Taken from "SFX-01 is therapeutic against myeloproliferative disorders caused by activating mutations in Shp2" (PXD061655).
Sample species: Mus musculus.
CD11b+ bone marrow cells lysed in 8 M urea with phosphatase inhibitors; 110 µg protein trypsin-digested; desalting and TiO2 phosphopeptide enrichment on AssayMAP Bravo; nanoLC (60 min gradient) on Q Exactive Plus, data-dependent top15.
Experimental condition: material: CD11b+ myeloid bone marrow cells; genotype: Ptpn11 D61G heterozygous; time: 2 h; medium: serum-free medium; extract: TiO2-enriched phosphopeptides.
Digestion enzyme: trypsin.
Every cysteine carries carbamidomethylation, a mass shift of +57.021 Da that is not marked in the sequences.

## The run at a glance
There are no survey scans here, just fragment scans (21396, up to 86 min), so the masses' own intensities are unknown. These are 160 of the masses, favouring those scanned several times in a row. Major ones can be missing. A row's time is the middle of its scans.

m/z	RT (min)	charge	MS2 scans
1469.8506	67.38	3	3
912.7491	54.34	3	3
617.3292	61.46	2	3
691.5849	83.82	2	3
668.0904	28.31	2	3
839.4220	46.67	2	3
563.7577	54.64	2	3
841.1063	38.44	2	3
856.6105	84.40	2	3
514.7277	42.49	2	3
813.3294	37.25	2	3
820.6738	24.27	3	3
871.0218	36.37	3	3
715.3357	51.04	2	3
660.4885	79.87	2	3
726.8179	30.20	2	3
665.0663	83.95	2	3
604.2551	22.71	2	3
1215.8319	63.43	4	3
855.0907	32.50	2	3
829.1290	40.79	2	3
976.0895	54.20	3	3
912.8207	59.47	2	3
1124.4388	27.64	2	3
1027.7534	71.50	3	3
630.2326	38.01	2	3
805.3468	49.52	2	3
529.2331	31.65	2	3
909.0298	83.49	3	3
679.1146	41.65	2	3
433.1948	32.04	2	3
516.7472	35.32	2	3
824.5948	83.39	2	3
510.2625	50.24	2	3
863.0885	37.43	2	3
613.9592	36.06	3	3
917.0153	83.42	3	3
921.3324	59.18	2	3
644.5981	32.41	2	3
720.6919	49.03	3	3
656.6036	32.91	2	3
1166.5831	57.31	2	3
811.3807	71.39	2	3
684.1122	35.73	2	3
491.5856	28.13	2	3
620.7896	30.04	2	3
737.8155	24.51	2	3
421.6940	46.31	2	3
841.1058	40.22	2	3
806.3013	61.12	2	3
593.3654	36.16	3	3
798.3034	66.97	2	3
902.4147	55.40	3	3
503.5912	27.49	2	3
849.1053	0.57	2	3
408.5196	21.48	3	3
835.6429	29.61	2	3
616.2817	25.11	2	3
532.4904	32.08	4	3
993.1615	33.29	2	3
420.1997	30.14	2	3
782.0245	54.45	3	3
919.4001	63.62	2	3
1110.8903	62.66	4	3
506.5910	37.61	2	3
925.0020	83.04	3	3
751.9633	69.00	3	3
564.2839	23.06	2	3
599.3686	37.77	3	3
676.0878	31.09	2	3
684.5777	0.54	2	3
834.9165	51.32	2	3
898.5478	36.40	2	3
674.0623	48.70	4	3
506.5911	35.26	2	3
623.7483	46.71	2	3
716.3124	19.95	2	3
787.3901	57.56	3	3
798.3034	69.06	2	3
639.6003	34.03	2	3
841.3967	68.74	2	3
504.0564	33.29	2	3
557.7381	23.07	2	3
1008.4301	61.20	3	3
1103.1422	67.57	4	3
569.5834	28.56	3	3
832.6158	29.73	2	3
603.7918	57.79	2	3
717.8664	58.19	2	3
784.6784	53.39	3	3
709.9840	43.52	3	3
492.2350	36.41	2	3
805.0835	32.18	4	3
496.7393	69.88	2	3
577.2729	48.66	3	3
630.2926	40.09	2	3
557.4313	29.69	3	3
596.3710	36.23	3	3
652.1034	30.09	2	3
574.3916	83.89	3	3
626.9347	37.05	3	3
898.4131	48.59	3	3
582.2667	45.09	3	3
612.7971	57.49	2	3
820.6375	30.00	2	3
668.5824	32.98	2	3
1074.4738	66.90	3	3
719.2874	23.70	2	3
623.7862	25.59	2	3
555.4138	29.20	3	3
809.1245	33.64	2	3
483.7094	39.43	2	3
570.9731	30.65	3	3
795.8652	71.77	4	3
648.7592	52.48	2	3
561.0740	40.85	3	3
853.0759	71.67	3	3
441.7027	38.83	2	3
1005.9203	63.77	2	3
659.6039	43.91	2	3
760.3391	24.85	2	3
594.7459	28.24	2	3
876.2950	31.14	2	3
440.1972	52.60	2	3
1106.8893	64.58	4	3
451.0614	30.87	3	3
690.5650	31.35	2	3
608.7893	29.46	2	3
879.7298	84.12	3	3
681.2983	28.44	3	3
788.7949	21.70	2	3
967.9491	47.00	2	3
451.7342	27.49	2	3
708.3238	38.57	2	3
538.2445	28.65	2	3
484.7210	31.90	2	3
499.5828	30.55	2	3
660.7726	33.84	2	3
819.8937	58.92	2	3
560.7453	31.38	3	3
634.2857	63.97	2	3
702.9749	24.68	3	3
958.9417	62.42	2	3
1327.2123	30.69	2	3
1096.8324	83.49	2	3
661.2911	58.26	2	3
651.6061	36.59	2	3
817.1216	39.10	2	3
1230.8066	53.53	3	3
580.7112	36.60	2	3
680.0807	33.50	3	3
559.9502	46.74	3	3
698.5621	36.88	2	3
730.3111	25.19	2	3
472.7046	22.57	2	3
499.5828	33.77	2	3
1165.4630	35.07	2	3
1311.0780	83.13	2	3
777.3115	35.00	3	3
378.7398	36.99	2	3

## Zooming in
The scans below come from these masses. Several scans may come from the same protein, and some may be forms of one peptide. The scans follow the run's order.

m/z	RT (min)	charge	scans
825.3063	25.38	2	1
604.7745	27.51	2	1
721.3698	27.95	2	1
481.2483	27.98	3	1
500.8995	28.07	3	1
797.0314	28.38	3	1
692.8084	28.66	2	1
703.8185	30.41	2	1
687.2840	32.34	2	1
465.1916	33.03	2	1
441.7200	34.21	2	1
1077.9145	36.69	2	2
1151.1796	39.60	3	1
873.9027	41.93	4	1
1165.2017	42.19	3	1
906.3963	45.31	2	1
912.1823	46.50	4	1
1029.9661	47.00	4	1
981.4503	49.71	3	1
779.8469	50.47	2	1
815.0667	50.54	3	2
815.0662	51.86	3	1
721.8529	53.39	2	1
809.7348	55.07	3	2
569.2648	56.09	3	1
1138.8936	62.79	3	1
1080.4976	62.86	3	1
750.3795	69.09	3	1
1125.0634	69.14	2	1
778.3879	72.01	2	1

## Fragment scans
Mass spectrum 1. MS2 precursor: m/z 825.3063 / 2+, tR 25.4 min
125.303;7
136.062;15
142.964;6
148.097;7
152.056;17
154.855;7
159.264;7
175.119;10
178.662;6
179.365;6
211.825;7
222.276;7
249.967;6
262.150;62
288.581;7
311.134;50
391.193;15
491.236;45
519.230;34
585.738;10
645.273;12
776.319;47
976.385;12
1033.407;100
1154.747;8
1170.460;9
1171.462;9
Peptide matches:
  [-17.0265]-QAQAHGS[+79.9663]EEEEESR, probability 99%
Protein: DnaJ homolog subfamily C member 17 (Dnajc17, Q91WT4)
Peaks accounted for: 175.119 [y1]; 262.150 [y2]; 311.134 [b3]; 391.193 [y3]; 491.236 [a5]; 519.230 [b5]; 585.738 [y10-98^2]; 645.273 [b7-98]; 776.319 [precursor-98^2]; 976.385 [y8-98]; 1033.407 [y9-98]; 1170.460 [y10-98]; 1171.462 [y10-98 iso1]

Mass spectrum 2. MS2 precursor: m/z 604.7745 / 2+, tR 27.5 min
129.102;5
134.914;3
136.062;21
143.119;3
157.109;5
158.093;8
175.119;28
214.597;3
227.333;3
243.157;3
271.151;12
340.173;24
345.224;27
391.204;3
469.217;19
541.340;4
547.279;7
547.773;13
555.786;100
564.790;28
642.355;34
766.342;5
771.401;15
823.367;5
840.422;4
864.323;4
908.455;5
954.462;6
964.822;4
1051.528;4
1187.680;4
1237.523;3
Peptide matches:
  RNS[+79.9663]EPAEGLR, probability 99%
Protein: Death domain-associated protein 6 (Daxx, O35613)
Peaks accounted for: 157.109 [y1-18]; 158.093 [y1-17]; 175.119 [y1]; 243.157 [a2]; 271.151 [b2]; 340.173 [b3-98]; 345.224 [y3]; 469.217 [b4-98]; 555.786 [precursor-98^2]; 642.355 [y6]; 766.342 [b7-98]; 771.401 [y7]; 823.367 [b8-98]; 840.422 [y8-98]; 864.323 [b7]; 954.462 [y9-98]

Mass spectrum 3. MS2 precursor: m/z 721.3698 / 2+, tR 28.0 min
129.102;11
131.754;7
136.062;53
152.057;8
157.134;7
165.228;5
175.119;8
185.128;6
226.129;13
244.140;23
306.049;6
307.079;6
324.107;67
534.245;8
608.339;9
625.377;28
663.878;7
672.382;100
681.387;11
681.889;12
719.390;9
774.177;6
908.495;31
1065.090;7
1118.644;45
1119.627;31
Peptide matches:
  RS[+79.9663]PLPGEPQRPK, probability 90%
Protein: DNA fragmentation factor subunit alpha (Dffa, O54786)
Peaks accounted for: 129.102 [y1-18]; 226.129 [b2-98]; 307.079 [b2-17]; 324.107 [b2]; 534.245 [b4]; 625.377 [y5]; 672.382 [precursor-98^2]; 719.390 [b7-98]; 908.495 [y8]; 1118.644 [y10]

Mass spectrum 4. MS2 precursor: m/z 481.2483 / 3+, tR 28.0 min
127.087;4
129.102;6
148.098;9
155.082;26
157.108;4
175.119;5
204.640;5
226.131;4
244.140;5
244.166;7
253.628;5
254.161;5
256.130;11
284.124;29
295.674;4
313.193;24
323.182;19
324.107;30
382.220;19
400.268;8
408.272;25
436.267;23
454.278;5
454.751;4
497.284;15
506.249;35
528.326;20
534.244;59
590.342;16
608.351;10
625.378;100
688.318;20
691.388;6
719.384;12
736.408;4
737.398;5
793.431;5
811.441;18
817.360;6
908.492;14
Same neutral mass as scan 3, at another charge and at about the same time. Recurring here: scan 3's b2, b4, y5 and y8.
Peptide matches:
  RS[+79.9663]PLPGEPQRPK, probability 99%
Protein: DNA fragmentation factor subunit alpha (Dffa, O54786)
Peaks accounted for: 127.087 [int. PG-28]; 129.102 [y1-18]; 155.082 [int. PG]; 226.131 [b2-98]; 244.166 [y2]; 254.161 [int. RP]; 284.124 [int. PGE]; 295.674 [b6-98^2]; 313.193 [y5^2]; 323.182 [b3-98]; 324.107 [b2]; 382.220 [int. PQR]; 400.268 [y3]; 436.267 [b4-98]; 454.751 [y8^2]; 506.249 [a4]; 528.326 [y4]; 534.244 [b4]; 590.342 [b6-98]; 608.351 [y5-17]; 625.378 [y5]; 688.318 [b6]; 719.384 [b7-98]; 736.408 [y6-18]; 737.398 [y6-17]; 793.431 [y7-18]; 811.441 [y7]; 817.360 [b7]; 908.492 [y8]

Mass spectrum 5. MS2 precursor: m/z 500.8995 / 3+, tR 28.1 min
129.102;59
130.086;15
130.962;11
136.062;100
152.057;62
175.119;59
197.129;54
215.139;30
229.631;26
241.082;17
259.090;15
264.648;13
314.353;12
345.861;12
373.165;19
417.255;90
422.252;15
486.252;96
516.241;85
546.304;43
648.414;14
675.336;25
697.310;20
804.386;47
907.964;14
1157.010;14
Peptide matches:
  RM[+15.9949]S[+79.9663]LIEEEGGKR, probability 99%
Protein: Glycogen phosphorylase, liver form (Pygl, Q9ET01)
Peaks accounted for: 175.119 [y1]; 241.082 [int. EE-18]; 259.090 [int. EE]; 264.648 [y5-18^2]; 373.165 [b3-98]; 417.255 [y4]; 486.252 [b4-98]; 546.304 [y5]; 675.336 [y6]; 697.310 [b5]; 804.386 [y7]

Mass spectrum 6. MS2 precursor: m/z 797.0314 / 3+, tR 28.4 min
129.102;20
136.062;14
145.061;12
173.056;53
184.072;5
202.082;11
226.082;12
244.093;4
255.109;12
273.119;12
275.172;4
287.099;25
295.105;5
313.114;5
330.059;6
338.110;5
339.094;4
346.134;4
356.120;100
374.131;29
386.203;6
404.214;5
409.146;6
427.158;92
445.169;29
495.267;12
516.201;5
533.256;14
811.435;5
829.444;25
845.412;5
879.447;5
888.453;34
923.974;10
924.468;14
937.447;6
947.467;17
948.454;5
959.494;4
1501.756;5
Peptide matches: not identified

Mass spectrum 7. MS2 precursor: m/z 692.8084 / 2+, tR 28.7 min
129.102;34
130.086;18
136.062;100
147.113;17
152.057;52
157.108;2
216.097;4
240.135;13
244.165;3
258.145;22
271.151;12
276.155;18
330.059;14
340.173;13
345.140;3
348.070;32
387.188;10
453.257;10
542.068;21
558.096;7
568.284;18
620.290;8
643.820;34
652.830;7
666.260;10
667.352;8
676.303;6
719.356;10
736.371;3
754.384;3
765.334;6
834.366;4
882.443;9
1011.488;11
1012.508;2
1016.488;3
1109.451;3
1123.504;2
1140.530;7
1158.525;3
Peptide matches:
  RNS[+79.9663]LDVSQEEK, probability 99%
Protein: Chromodomain-helicase-DNA-binding protein 7 (Chd7, A2AJK6)
Peaks accounted for: 129.102 [y1-18]; 130.086 [y1-17]; 147.113 [y1]; 216.097 [int. SQ]; 258.145 [y2-18]; 271.151 [b2]; 276.155 [y2]; 340.173 [b3-98]; 345.140 [int. SQE]; 387.188 [y3-18]; 453.257 [b4-98]; 568.284 [b5-98]; 620.290 [y5]; 643.820 [precursor-98^2]; 666.260 [b5]; 667.352 [b6-98]; 719.356 [y6]; 754.384 [b7-98]; 765.334 [b6]; 882.443 [b8-98]; 1011.488 [b9-98]; 1016.488 [y9-98]; 1109.451 [b9]; 1140.530 [b10-98]

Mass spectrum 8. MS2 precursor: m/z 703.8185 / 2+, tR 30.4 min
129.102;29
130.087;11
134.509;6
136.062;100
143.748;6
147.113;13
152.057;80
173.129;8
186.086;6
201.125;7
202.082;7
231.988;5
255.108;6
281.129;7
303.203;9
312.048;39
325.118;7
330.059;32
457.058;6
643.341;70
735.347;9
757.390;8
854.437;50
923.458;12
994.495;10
Peptide matches:
  LSNAS[+79.9663]PNPNEGVK, probability 99%
Protein: RNA polymerase II elongation factor ELL2 (Ell2, Q3UKU1)
Peaks accounted for: 129.102 [y1-18]; 130.087 [y1-17]; 147.113 [y1]; 173.129 [a2]; 201.125 [b2]; 303.203 [y3]; 643.341 [y6]; 757.390 [y7]; 854.437 [y8]; 923.458 [y9-98]; 994.495 [y10-98]

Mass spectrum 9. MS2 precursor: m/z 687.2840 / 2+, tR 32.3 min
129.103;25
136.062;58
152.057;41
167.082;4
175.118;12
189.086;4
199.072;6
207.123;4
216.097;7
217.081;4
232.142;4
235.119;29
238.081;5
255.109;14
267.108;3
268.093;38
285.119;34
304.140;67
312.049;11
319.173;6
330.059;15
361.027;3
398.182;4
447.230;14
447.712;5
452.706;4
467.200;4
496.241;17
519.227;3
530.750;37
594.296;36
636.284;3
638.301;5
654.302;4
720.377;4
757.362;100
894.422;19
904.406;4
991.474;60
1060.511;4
Peptide matches:
  SQS[+79.9663]PHYFQSGR, probability 99%
Protein: G patch domain-containing protein 8 (Gpatch8, A2A6A1)
Peaks accounted for: 175.118 [y1]; 199.072 [b2-17]; 207.123 [int. PH-28]; 216.097 [b2]; 232.142 [y2]; 235.119 [int. PH]; 285.119 [b3-98]; 319.173 [y3]; 398.182 [int. PHY]; 447.230 [y4]; 447.712 [y7^2]; 496.241 [y8^2]; 519.227 [b5-98]; 530.750 [y9-98^2]; 594.296 [y5]; 638.301 [precursor-98^2]; 757.362 [y6]; 894.422 [y7]; 991.474 [y8]

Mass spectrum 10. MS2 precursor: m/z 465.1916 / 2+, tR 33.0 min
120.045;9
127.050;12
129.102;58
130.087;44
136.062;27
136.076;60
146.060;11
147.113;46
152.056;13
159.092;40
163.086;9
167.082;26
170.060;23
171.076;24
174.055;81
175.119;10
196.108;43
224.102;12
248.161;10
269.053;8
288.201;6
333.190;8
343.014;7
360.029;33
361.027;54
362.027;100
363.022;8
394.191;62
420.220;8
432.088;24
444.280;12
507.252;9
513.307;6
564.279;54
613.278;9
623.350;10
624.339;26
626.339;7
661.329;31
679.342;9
Peptide matches:
  TS[+79.9663]PGSSWK, probability 85%
  T[+79.9663]SPGSSWK, probability 15%
Protein: CMRF35-like molecule 1 (Cd300lf, Q6SJQ7)
Fragments explained for the leading candidate: 129.102 [y1-18]; 130.087 [y1-17]; 147.113 [y1]; 159.092 [imm W]; 171.076 [b2-98]; 269.053 [b2]; 333.190 [y2]; 420.220 [y3]; 507.252 [y4]; 564.279 [y5]; 661.329 [y6]

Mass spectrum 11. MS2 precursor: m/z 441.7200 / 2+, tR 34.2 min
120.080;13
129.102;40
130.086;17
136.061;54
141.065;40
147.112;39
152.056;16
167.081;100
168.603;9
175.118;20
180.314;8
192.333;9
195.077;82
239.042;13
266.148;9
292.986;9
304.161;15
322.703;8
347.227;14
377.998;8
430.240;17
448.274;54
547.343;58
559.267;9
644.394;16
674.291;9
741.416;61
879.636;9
Peptide matches:
  AS[+79.9663]PVTSLK, probability 99%
Protein: Trinucleotide repeat-containing gene 18 protein (Tnrc18, Q80WC3)
Peaks accounted for: 129.102 [y1-18]; 130.086 [y1-17]; 141.065 [b2-98]; 147.112 [y1]; 239.042 [b2]; 322.703 [y6^2]; 347.227 [y3]; 448.274 [y4]; 547.343 [y5]; 644.394 [y6]

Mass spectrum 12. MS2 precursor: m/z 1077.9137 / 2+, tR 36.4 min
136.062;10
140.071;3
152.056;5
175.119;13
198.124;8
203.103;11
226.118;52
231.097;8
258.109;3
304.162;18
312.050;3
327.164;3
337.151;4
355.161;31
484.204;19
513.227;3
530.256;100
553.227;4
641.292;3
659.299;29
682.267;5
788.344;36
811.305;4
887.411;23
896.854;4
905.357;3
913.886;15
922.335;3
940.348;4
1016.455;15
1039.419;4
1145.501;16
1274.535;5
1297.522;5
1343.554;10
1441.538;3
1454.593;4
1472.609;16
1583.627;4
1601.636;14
Peptide matches:
  TEPQEES[+79.9663]EEEVEEPEER, probability 99%
Protein: Ras GTPase-activating protein-binding protein 1 (G3bp1, P97855)
Peaks accounted for: 175.119 [y1]; 198.124 [int. PQ-28]; 203.103 [a2]; 226.118 [int. PQ]; 231.097 [b2]; 258.109 [int. QE]; 304.162 [y2]; 337.151 [int. EPQ-18]; 355.161 [int. EPQ]; 484.204 [int. EPQE]; 513.227 [y4-17]; 530.256 [y4]; 641.292 [y5-18]; 659.299 [y5]; 788.344 [y6]; 887.411 [y7]; 913.886 [y15-98^2]; 1016.455 [y8]; 1145.501 [y9]; 1274.535 [y10]; 1343.554 [y11-98]; 1441.538 [y11]; 1472.609 [y12-98]; 1601.636 [y13-98]

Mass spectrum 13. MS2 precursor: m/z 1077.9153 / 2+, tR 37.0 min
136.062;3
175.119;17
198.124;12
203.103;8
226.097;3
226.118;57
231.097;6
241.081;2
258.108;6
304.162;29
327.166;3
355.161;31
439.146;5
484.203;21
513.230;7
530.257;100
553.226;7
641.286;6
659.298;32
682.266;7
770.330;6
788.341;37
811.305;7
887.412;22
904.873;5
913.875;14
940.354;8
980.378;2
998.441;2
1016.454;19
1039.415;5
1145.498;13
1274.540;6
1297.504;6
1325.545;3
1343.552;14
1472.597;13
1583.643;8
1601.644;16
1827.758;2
Same precursor as scan 12. Shared peaks include that scan's y2, y4, y5, y6, y7, y8, y9 and y10.
Peptide matches:
  TEPQEES[+79.9663]EEEVEEPEER, probability 99%
Protein: Ras GTPase-activating protein-binding protein 1 (G3bp1, P97855)
Peaks accounted for: 175.119 [y1]; 198.124 [int. PQ-28]; 203.103 [a2]; 226.118 [int. PQ]; 231.097 [b2]; 258.108 [int. QE]; 304.162 [y2]; 355.161 [int. EPQ]; 484.203 [int. EPQE]; 513.230 [y4-17]; 530.257 [y4]; 641.286 [y5-18]; 659.298 [y5]; 770.330 [y6-18]; 788.341 [y6]; 887.412 [y7]; 913.875 [y15-98^2]; 998.441 [y8-18]; 1016.454 [y8]; 1145.498 [y9]; 1274.540 [y10]; 1343.552 [y11-98]; 1472.597 [y12-98]; 1601.644 [y13-98]

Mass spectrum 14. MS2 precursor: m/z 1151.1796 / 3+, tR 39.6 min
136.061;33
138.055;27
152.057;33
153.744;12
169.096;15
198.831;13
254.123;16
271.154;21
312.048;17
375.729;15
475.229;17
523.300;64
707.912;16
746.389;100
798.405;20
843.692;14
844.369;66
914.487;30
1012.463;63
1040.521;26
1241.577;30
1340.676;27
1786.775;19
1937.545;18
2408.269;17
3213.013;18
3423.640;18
Peptide matches:
  NRPETSLNQSNVTTEDMYTNGSPAPGS[+79.9663]PAHAK, probability 90%
Protein: 55 kDa erythrocyte membrane protein (Mpp1, P70290)
Peaks accounted for: 169.096 [int. PA]; 254.123 [b2-17]; 271.154 [b2]; 523.300 [y5]; 746.389 [y8-98]; 798.405 [b7]; 844.369 [y8]; 914.487 [y10-98]; 1012.463 [y10]; 1040.521 [b9]; 1241.577 [b11]; 1340.676 [b12]

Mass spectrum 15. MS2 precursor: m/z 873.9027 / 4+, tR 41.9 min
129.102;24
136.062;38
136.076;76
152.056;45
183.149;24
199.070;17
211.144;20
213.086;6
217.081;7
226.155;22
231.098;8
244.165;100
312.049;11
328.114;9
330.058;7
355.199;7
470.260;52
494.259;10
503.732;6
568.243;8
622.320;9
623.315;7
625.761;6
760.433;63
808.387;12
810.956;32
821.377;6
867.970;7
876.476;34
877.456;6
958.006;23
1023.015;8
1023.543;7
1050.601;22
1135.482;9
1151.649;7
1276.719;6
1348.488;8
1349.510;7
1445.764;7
Peptide matches:
  LPPGEQGES[+79.9663]EEDTEYMTPTSRPVGVQKPEPK, probability 80%
  LPPGEQGESEEDT[+79.9663]EYMTPTSRPVGVQKPEPK, probability 10%
Protein: E3 ubiquitin-protein ligase CBL (Cbl, P22682)
Fragments explained for the leading candidate: 129.102 [y1-18]; 136.076 [imm Y]; 183.149 [a2]; 199.070 [int. DT-18]; 211.144 [b2]; 213.086 [int. TE-18]; 217.081 [int. DT]; 226.155 [y2-18]; 231.098 [int. TE]; 244.165 [y2]; 355.199 [y3-18]; 470.260 [y4]; 494.259 [b5]; 622.320 [b6]; 760.433 [y14^2]; 808.387 [b8]; 810.956 [y15^2]; 867.970 [y16-17^2]; 876.476 [y16^2]; 958.006 [y17^2]; 1135.482 [b11-98]; 1348.488 [b12]

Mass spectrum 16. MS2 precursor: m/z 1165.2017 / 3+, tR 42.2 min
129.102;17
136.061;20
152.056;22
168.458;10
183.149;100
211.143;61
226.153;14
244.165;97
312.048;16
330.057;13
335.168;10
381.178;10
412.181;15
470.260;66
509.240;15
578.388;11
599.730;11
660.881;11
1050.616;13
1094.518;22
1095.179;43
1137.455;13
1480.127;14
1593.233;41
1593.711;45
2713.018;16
Peptide matches:
  LPPGEQGESEEDTEYMTPTS[+79.9663]RPVGVQKPEPK with an M+1 precursor, probability 15%
  LPPGEQGESEEDTEYMT[+79.9663]PTSRPVGVQKPEPK with an M+1 precursor, probability 15%
  LPPGEQGES[+79.9663]EEDTEYMTPTSRPVGVQKPEPK with an M+1 precursor, probability 10%
  LPPGEQGESEEDTEYMTPT[+79.9663]SRPVGVQKPEPK with an M+1 precursor, probability 5%
Protein: E3 ubiquitin-protein ligase CBL (Cbl, P22682), if the peptide is right
Fragments explained for the leading candidate: 129.102 [y1-18]; 183.149 [a2]; 211.143 [b2]; 226.153 [y2-18]; 244.165 [y2]; 381.178 [int. PPGE]; 412.181 [int. PGEQ]; 470.260 [y4]; 1593.233 [y28^2]

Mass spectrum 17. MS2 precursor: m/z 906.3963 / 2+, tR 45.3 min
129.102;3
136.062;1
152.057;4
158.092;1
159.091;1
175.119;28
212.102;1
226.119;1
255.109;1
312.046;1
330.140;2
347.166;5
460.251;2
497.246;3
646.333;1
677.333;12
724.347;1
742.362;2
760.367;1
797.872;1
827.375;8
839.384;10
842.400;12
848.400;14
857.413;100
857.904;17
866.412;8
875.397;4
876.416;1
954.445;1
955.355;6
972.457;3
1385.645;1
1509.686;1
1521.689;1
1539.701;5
Peptide matches:
  FGSS[+79.9663]PQRDPNWIGDR, probability 80%
  FGS[+79.9663]SPQRDPNWIGDR, probability 20%
Protein: Protein CASC3 (Casc3, Q8K3W3)
Fragments explained for the leading candidate: 158.092 [y1-17]; 159.091 [imm W]; 175.119 [y1]; 212.102 [int. PN]; 226.119 [int. PQ]; 330.140 [y3-17]; 347.166 [y3]; 460.251 [y4]; 497.246 [int. PQRD]; 646.333 [y5]; 677.333 [y11^2]; 742.362 [b7-98]; 760.367 [y6]; 857.413 [y7]; 954.445 [b9-98]; 955.355 [b8]; 972.457 [y8]; 1539.701 [b14-98]

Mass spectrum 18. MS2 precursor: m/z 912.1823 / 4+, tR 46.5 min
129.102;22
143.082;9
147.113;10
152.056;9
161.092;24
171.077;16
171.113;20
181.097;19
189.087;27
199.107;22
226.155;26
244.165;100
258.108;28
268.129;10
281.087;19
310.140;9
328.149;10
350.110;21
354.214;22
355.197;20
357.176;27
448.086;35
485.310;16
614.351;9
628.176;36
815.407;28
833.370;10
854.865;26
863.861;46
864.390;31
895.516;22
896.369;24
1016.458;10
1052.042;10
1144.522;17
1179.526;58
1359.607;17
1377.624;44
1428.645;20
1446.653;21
Peptide matches:
  TSSVVEEHFQGSASPTEAATPAAGDRS[+79.9663]PALEIQPK, probability 85%
Protein: Zinc finger ZZ-type and EF-hand domain-containing protein 1 (Zzef1, Q5SSH7)
Peaks accounted for: 129.102 [y1-18]; 143.082 [int. AA]; 147.113 [y1]; 161.092 [a2]; 171.077 [b2-18]; 171.113 [int. PT-28]; 181.097 [int. PT-18]; 189.087 [b2]; 199.107 [int. PT]; 226.155 [y2-18]; 244.165 [y2]; 258.108 [b3-18]; 310.140 [int. PTE-18]; 328.149 [int. PTE]; 354.214 [y3-18]; 355.197 [y3-17]; 357.176 [b4-18]; 485.310 [y4]; 614.351 [y5]; 815.407 [y15^2]; 895.516 [y8]; 1016.458 [b9]; 1144.522 [b10]; 1359.607 [b13]; 1428.645 [b14-18]; 1446.653 [b14]

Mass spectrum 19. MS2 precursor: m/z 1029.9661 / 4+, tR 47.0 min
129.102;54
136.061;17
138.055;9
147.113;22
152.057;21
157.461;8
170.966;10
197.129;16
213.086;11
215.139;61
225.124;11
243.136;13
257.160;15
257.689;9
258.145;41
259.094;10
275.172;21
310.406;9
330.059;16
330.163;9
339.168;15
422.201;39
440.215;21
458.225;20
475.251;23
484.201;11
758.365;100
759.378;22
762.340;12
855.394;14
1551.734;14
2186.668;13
Peptide matches:
  EINTLAEHGDLELDERGDQEEELDRPVSS[+79.9663]PGEAEQK with an M+2 precursor, probability 50%
  EINTLAEHGDLELDERGDQEEELDRPVS[+79.9663]SPGEAEQK with an M+2 precursor, probability 10%
Protein: Zinc finger ZZ-type and EF-hand domain-containing protein 1 (Zzef1, Q5SSH7), if the peptide is right
Fragments explained for the leading candidate: 129.102 [y1-18]; 147.113 [y1]; 197.129 [int. PV]; 215.139 [a2]; 225.124 [b2-18]; 243.136 [b2]; 257.160 [y2-18]; 258.145 [y2-17]; 259.094 [int. EE]; 275.172 [y2]; 339.168 [b3-18]; 440.215 [b4-18]; 458.225 [b4]; 475.251 [y4]; 484.201 [int. PGEAE]; 758.365 [y7]

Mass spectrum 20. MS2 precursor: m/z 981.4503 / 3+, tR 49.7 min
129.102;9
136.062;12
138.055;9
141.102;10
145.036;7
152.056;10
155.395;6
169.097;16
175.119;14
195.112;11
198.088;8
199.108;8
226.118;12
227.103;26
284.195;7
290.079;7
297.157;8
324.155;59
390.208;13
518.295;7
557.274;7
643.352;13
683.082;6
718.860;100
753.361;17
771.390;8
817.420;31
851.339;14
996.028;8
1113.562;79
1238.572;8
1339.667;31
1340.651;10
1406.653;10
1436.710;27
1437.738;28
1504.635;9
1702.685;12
Peptide matches:
  ANTLS[+79.9663]HFPVECPAPPEPAQSSPGVSQR with an M+2 precursor, probability 60%
  ANT[+79.9663]LSHFPVECPAPPEPAQSSPGVSQR with an M+2 precursor, probability 30%
Protein: TBC1 domain family member 1 (Tbc1d1, Q60949)
Fragments explained for the leading candidate: 141.102 [int. PA-28]; 169.097 [int. PA]; 175.119 [y1]; 195.112 [int. PP]; 199.108 [int. PE-28]; 227.103 [int. PE]; 290.079 [int. EC]; 297.157 [int. PAQ]; 324.155 [int. PPE]; 390.208 [y3]; 643.352 [y6]; 718.860 [y14^2]; 753.361 [b7-98]; 817.420 [y8]; 851.339 [b7]; 1113.562 [y11]; 1238.572 [b11-98]; 1339.667 [y13]; 1406.653 [b13-98]; 1436.710 [y14]; 1504.635 [b13]

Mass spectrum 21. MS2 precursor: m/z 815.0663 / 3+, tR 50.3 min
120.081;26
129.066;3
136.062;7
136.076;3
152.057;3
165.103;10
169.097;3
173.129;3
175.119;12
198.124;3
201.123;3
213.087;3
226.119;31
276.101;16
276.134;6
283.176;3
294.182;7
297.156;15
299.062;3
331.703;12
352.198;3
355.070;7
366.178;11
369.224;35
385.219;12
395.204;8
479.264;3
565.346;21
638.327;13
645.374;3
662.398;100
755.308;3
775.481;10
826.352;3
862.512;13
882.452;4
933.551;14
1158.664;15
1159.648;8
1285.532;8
Peptide matches:
  VERPSS[+79.9663]PFSM[+15.9949]APQASLPPVPPR, probability 75%
  VERPS[+79.9663]SPFSM[+15.9949]APQASLPPVPPR, probability 20%
Protein: E3 ubiquitin-protein ligase CBL (Cbl, P22682)
Fragments explained for the leading candidate: 120.081 [imm F]; 169.097 [int. AP]; 175.119 [y1]; 198.124 [int. PQ-28]; 201.123 [a2]; 226.119 [int. PQ]; 283.176 [y5^2]; 294.182 [int. PPV]; 297.156 [int. APQ]; 331.703 [y6^2]; 352.198 [y3-17]; 369.224 [y3]; 385.219 [b3]; 565.346 [y5]; 638.327 [b6-98]; 645.374 [y6-17]; 662.398 [y6]; 775.481 [y7]; 826.352 [b15-17^2]; 862.512 [y8]; 882.452 [b8-98]; 933.551 [y9]; 1158.664 [y11]; 1285.532 [b11]

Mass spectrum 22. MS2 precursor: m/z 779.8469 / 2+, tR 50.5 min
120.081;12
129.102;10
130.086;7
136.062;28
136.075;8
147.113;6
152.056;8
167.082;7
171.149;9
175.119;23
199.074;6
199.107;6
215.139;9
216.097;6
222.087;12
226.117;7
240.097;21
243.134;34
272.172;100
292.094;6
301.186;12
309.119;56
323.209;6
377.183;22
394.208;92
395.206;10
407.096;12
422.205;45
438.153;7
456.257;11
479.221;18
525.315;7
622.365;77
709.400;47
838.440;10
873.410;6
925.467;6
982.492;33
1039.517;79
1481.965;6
Peptide matches:
  [-17.0265]-QQS[+79.9663]LGGSESPGPVPR, probability 99%
Protein: FHF complex subunit HOOK-interacting protein 1B (Fhip1b, Q3U2I3)
Peaks accounted for: 175.119 [y1]; 222.087 [b2-18]; 240.097 [b2]; 272.172 [y2]; 309.119 [b3-98]; 407.096 [b3]; 422.205 [b4-98]; 479.221 [b5-98]; 525.315 [y5]; 622.365 [y6]; 709.400 [y7]; 838.440 [y8]; 925.467 [y9]; 982.492 [y10]; 1039.517 [y11]

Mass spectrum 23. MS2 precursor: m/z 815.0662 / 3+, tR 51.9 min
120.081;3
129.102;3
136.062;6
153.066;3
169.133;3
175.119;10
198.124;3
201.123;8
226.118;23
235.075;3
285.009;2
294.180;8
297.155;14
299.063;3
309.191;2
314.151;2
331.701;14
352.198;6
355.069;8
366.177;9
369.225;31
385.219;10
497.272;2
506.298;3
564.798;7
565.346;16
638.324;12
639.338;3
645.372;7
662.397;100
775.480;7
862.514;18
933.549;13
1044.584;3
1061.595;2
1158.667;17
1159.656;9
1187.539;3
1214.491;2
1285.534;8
Peptide matches:
  VERPSS[+79.9663]PFSM[+15.9949]APQASLPPVPPR, probability 70%
  VERPS[+79.9663]SPFSM[+15.9949]APQASLPPVPPR, probability 20%
  VERPSSPFS[+79.9663]M[+15.9949]APQASLPPVPPR, probability 5%
Protein: E3 ubiquitin-protein ligase CBL (Cbl, P22682)
Fragments explained for the leading candidate: 120.081 [imm F]; 175.119 [y1]; 198.124 [int. PQ-28]; 201.123 [a2]; 226.118 [int. PQ]; 235.075 [int. SM[+15.9949]]; 294.180 [int. PPV]; 297.155 [int. APQ]; 331.701 [y6^2]; 352.198 [y3-17]; 369.225 [y3]; 385.219 [b3]; 497.272 [int. PQASL]; 565.346 [y5]; 638.324 [b6-98]; 645.372 [y6-17]; 662.397 [y6]; 775.480 [y7]; 862.514 [y8]; 933.549 [y9]; 1044.584 [y10-17]; 1158.667 [y11]; 1187.539 [b11-98]; 1214.491 [b10]; 1285.534 [b11]

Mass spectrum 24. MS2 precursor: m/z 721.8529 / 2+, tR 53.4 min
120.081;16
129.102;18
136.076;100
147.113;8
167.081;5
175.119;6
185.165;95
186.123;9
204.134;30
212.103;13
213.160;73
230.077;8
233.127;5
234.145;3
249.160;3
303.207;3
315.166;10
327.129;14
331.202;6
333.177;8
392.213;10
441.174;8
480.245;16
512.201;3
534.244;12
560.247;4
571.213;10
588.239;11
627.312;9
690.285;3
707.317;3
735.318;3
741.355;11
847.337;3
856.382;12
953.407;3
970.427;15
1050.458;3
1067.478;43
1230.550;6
Peptide matches:
  VLYPNDNFFEGK, probability 99%
Protein: Glycogen phosphorylase, liver form (Pygl, Q9ET01) (or a close relative)
Peaks accounted for: 120.081 [imm F]; 129.102 [y1-18]; 136.076 [imm Y]; 147.113 [y1]; 185.165 [a2]; 186.123 [y2-18]; 204.134 [y2]; 212.103 [int. PN]; 213.160 [b2]; 230.077 [int. ND]; 315.166 [y3-18]; 327.129 [int. PND]; 333.177 [y3]; 441.174 [int. PNDN]; 480.245 [y4]; 534.244 [y9^2]; 588.239 [int. PNDNF]; 627.312 [y5]; 741.355 [y6]; 856.382 [y7]; 953.407 [y8-17]; 970.427 [y8]; 1050.458 [y9-17]; 1067.478 [y9]; 1230.550 [y10]

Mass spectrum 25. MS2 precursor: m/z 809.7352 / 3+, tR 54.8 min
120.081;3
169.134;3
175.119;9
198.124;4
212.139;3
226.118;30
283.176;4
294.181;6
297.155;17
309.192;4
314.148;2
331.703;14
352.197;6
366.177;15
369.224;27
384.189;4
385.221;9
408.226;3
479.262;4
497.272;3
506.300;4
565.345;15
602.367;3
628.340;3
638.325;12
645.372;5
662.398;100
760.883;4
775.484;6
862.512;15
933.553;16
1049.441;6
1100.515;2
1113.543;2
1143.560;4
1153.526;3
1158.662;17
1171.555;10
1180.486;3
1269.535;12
Peptide matches:
  VERPSS[+79.9663]PFSMAPQASLPPVPPR, probability 75%
  VERPS[+79.9663]SPFSMAPQASLPPVPPR, probability 20%
Protein: E3 ubiquitin-protein ligase CBL (Cbl, P22682)
Fragments explained for the leading candidate: 120.081 [imm F]; 175.119 [y1]; 198.124 [int. PQ-28]; 226.118 [int. PQ]; 283.176 [y5^2]; 294.181 [int. PPV]; 297.155 [int. APQ]; 331.703 [y6^2]; 352.197 [y3-17]; 369.224 [y3]; 384.189 [int. PQAS]; 385.221 [b3]; 497.272 [int. PQASL]; 565.345 [y5]; 638.325 [b6-98]; 645.372 [y6-17]; 662.398 [y6]; 775.484 [y7]; 862.512 [y8]; 933.553 [y9]; 1049.441 [b9-18]; 1100.515 [b10-98]; 1158.662 [y11]; 1171.555 [b11-98]; 1180.486 [b10-18]; 1269.535 [b11]

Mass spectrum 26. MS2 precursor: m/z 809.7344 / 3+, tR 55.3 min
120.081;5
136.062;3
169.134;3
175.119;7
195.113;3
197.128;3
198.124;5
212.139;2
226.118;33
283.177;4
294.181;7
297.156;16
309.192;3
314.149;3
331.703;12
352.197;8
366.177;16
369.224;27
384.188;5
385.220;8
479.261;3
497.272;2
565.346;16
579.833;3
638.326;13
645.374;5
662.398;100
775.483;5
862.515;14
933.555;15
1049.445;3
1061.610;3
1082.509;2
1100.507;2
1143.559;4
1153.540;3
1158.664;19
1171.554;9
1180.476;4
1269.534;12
Peptide matches:
  VERPSS[+79.9663]PFSMAPQASLPPVPPR, probability 75%
  VERPS[+79.9663]SPFSMAPQASLPPVPPR, probability 20%
Protein: E3 ubiquitin-protein ligase CBL (Cbl, P22682)
Fragments explained for the leading candidate: 120.081 [imm F]; 169.134 [int. PV-28]; 175.119 [y1]; 195.113 [int. PP]; 197.128 [int. PV]; 198.124 [int. PQ-28]; 226.118 [int. PQ]; 283.177 [y5^2]; 294.181 [int. PPV]; 297.156 [int. APQ]; 331.703 [y6^2]; 352.197 [y3-17]; 369.224 [y3]; 384.188 [int. PQAS]; 385.220 [b3]; 497.272 [int. PQASL]; 565.346 [y5]; 579.833 [y11^2]; 638.326 [b6-98]; 645.374 [y6-17]; 662.398 [y6]; 775.483 [y7]; 862.515 [y8]; 933.555 [y9]; 1049.445 [b9-18]; 1061.610 [y10]; 1158.664 [y11]; 1171.554 [b11-98]; 1180.476 [b10-18]; 1269.534 [b11]

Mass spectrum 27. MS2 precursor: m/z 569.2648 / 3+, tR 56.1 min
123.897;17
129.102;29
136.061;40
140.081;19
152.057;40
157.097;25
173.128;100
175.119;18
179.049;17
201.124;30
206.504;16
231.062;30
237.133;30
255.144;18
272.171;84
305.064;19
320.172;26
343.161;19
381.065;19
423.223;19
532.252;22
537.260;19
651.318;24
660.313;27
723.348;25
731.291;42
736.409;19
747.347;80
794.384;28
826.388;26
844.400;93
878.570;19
Peptide matches:
  HS[+79.9663]LPFSLPSQMEPR, probability 98%
Protein: E3 ubiquitin-protein ligase CBL (Cbl, P22682)
Peaks accounted for: 173.128 [int. SL-28]; 175.119 [y1]; 201.124 [int. SL]; 255.144 [y2-17]; 272.171 [y2]; 305.064 [b2]; 320.172 [b3-98]; 532.252 [y4]; 651.318 [b6-98]; 660.313 [y5]; 731.291 [b6-18]; 747.347 [y6]; 826.388 [y7-18]; 844.400 [y7]

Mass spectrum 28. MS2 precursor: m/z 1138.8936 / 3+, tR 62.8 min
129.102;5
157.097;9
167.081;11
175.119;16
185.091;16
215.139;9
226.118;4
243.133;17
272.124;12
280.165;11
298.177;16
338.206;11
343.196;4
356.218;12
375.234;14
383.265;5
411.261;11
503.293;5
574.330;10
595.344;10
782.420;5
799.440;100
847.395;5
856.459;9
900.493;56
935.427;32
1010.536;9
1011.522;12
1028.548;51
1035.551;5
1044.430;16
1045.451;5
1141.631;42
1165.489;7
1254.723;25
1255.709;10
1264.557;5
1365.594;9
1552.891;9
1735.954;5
Peptide matches:
  VDS[+79.9663]PSHELVTSSLCSPSPSLLLQTPQAQSLR, probability 65%
  VDSPS[+79.9663]HELVTSSLCSPSPSLLLQTPQAQSLR, probability 20%
Protein: Death domain-associated protein 6 (Daxx, O35613)
Fragments explained for the leading candidate: 157.097 [int. PS-28]; 167.081 [int. PS-18]; 175.119 [y1]; 185.091 [int. PS]; 215.139 [int. EL-28]; 226.118 [int. PQ]; 243.133 [int. EL]; 272.124 [int. SPS]; 280.165 [int. PSL-18]; 298.177 [int. PSL]; 343.196 [int. LQT]; 375.234 [y3]; 411.261 [int. PSLL]; 503.293 [y4]; 574.330 [y5]; 595.344 [int. PSPSLL]; 782.420 [y7-17]; 799.440 [y7]; 847.395 [b8-98]; 900.493 [y8]; 1010.536 [y9-18]; 1011.522 [y9-17]; 1028.548 [y9]; 1044.430 [b9]; 1141.631 [y10]; 1254.723 [y11]; 1735.954 [y16]

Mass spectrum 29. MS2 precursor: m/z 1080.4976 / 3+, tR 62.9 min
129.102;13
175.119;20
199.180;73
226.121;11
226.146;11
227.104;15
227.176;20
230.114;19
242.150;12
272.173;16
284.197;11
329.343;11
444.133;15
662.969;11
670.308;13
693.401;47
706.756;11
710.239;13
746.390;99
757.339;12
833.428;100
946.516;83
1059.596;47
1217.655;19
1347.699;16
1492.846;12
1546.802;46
Peptide matches:
  LLGSS[+79.9663]DDLSSDSEGHIAEESALLSPQQAFR, probability 30%
  LLGS[+79.9663]SDDLSSDSEGHIAEESALLSPQQAFR, probability 20%
  LLGSSDDLSS[+79.9663]DSEGHIAEESALLSPQQAFR, probability 15%
  LLGSSDDLSSDS[+79.9663]EGHIAEESALLSPQQAFR, probability 15%
Protein: TBC1 domain family member 1 (Tbc1d1, Q60949), if the peptide is right
Fragments explained for the leading candidate: 175.119 [y1]; 199.180 [a2]; 227.176 [b2]; 284.197 [b3]; 670.308 [b7-98]; 746.390 [y6]; 833.428 [y7]; 946.516 [y8]; 1059.596 [y9]; 1217.655 [y11]; 1546.802 [y14]

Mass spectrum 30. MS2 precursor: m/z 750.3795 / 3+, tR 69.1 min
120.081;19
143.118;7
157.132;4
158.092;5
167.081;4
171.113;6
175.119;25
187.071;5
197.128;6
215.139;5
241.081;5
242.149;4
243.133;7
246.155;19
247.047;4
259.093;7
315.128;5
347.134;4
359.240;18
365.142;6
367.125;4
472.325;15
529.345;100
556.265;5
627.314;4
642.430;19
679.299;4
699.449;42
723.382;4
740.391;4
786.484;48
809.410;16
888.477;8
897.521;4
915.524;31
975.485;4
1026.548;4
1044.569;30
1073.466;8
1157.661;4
Peptide matches:
  LGAGEQALS[+79.9663]PSLEESGLGLLAR with an M+1 precursor, probability 95%
Protein: Trinucleotide repeat-containing gene 18 protein (Tnrc18, Q80WC3)
Peaks accounted for: 143.118 [a2]; 158.092 [y1-17]; 171.113 [b2]; 175.119 [y1]; 187.071 [int. GE]; 215.139 [int. LE-28]; 241.081 [int. EE-18]; 242.149 [b3]; 243.133 [int. LE]; 246.155 [y2]; 259.093 [int. EE]; 315.128 [int. GEQ]; 359.240 [y3]; 472.325 [y4]; 529.345 [y5]; 556.265 [b6]; 627.314 [b7]; 642.430 [y6]; 699.449 [y7]; 740.391 [b8]; 786.484 [y8]; 809.410 [b9-98]; 897.521 [y9-18]; 915.524 [y9]; 975.485 [y18^2]; 1026.548 [y10-18]; 1044.569 [y10]; 1073.466 [b11-18]; 1157.661 [y11]

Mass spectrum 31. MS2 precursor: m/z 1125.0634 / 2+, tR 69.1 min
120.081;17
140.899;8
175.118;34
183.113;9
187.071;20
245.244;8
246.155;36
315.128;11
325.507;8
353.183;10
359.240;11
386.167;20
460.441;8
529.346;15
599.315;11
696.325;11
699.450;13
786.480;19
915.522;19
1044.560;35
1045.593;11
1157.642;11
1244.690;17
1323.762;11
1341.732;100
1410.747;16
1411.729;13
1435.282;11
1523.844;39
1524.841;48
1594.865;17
Peptide matches:
  LGAGEQALS[+79.9663]PSLEESGLGLLAR with an M+1 precursor, probability 99%
Protein: Trinucleotide repeat-containing gene 18 protein (Tnrc18, Q80WC3)
Peaks accounted for: 175.118 [y1]; 187.071 [int. GE]; 246.155 [y2]; 315.128 [int. GEQ]; 359.240 [y3]; 386.167 [int. AGEQ]; 529.346 [y5]; 699.450 [y7]; 786.480 [y8]; 915.522 [y9]; 1044.560 [y10]; 1157.642 [y11]; 1244.690 [y12]; 1341.732 [y13]; 1410.747 [y14-98]; 1523.844 [y15-98]; 1524.841 [y15-98 iso1]; 1594.865 [y16-98]

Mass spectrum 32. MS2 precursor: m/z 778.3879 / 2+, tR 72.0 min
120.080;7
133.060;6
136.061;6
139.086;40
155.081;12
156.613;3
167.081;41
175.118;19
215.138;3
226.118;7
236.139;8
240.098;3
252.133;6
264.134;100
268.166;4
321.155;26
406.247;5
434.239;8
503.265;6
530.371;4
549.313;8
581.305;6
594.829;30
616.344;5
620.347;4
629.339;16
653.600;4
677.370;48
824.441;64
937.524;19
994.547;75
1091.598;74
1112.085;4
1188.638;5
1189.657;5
Peptide matches:
  LSS[+79.9663]PPGLFGAFNIR, probability 95%
Protein: Regulation of nuclear pre-mRNA domain-containing protein 2 (Rprd2, Q6NXI6)
Peaks accounted for: 120.080 [imm F]; 155.081 [int. PG]; 175.118 [y1]; 252.133 [int. PPG]; 268.166 [int. PGL]; 549.313 [y4]; 594.829 [y11^2]; 620.347 [y5]; 629.339 [y12-98^2]; 677.370 [y6]; 824.441 [y7]; 937.524 [y8]; 994.547 [y9]; 1091.598 [y10]; 1188.638 [y11]

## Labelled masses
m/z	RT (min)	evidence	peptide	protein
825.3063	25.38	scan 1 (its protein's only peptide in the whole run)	[-17.0265]-QAQAHGS[+79.9663]EEEEESR	Dnajc17 (rests on one peptide)
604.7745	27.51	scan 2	RNS[+79.9663]EPAEGLR	Daxx
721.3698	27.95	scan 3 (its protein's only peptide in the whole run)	RS[+79.9663]PLPGEPQRPK	Dffa (rests on one peptide)
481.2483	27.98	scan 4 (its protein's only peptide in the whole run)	RS[+79.9663]PLPGEPQRPK	Dffa (rests on one peptide)
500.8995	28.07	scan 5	RM[+15.9949]S[+79.9663]LIEEEGGKR	Pygl
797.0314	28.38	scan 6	unlabelled	-
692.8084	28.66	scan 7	RNS[+79.9663]LDVSQEEK	Chd7
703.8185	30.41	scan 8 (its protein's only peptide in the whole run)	LSNAS[+79.9663]PNPNEGVK	Ell2 (rests on one peptide)
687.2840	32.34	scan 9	SQS[+79.9663]PHYFQSGR	Gpatch8
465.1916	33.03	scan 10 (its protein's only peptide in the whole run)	TS[+79.9663]PGSSWK (site uncertain)	Cd300lf (rests on one peptide)
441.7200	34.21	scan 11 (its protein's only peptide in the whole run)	AS[+79.9663]PVTSLK	Tnrc18 (rests on one peptide)
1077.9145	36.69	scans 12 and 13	TEPQEES[+79.9663]EEEVEEPEER	G3bp1
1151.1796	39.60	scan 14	NRPETSLNQSNVTTEDMYTNGSPAPGS[+79.9663]PAHAK	Mpp1
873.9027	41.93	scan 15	LPPGEQGES[+79.9663]EEDTEYMTPTSRPVGVQKPEPK (site uncertain)	Cbl
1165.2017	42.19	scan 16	LPPGEQGESEEDTEYMTPTS[+79.9663]RPVGVQKPEPK with an M+1 precursor (only a guess)	Cbl, if the peptide is right
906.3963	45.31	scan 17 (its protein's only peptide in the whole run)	FGSS[+79.9663]PQRDPNWIGDR (site uncertain)	Casc3 (rests on one peptide)
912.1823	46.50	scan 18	TSSVVEEHFQGSASPTEAATPAAGDRS[+79.9663]PALEIQPK	Zzef1
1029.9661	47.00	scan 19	EINTLAEHGDLELDERGDQEEELDRPVSS[+79.9663]PGEAEQK with an M+2 precursor (only a guess)	Zzef1, if the peptide is right
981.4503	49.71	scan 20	ANTLS[+79.9663]HFPVECPAPPEPAQSSPGVSQR with an M+2 precursor (site uncertain)	Tbc1d1
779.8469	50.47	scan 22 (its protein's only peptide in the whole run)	[-17.0265]-QQS[+79.9663]LGGSESPGPVPR	Fhip1b (rests on one peptide)
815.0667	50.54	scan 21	VERPSS[+79.9663]PFSM[+15.9949]APQASLPPVPPR (site uncertain)	Cbl
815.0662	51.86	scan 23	VERPSS[+79.9663]PFSM[+15.9949]APQASLPPVPPR (site uncertain)	Cbl
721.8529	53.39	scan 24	VLYPNDNFFEGK	Pygl (or a close relative)
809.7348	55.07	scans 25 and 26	VERPSS[+79.9663]PFSMAPQASLPPVPPR (site uncertain)	Cbl
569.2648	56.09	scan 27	HS[+79.9663]LPFSLPSQMEPR	Cbl
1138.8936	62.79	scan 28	VDS[+79.9663]PSHELVTSSLCSPSPSLLLQTPQAQSLR (site uncertain)	Daxx
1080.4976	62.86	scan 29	LLGSS[+79.9663]DDLSSDSEGHIAEESALLSPQQAFR (only a guess)	Tbc1d1, if the peptide is right
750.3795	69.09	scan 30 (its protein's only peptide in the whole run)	LGAGEQALS[+79.9663]PSLEESGLGLLAR with an M+1 precursor	Tnrc18 (rests on one peptide)
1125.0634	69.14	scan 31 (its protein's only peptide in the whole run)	LGAGEQALS[+79.9663]PSLEESGLGLLAR with an M+1 precursor	Tnrc18 (rests on one peptide)
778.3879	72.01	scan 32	LSS[+79.9663]PPGLFGAFNIR	Rprd2

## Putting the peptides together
- Scans 2 and 28: 2 peptides of Death domain-associated protein 6 (Daxx, O35613). These scans cover residues 513-522 and 685-715 of its 739 residues.
- Scans 5 and 24: 2 peptides of Glycogen phosphorylase, liver form (Pygl, Q9ET01). These scans cover residues 279-290 and 428-439 of its 850 residues. 1 of the peptides could also come from a close relative.
- Scans 11, 30 and 31: 2 peptides of Trinucleotide repeat-containing gene 18 protein (Tnrc18, Q80WC3). These scans cover residues 924-931 and 1781-1802 of its 2878 residues.
- Scans 15, 21, 23, 25, 26 and 27: 3 peptides of E3 ubiquitin-protein ligase CBL (Cbl, P22682). These scans cover residues 476-497, 616-629 and 684-714 of its 913 residues. Scan 16 may belong here too.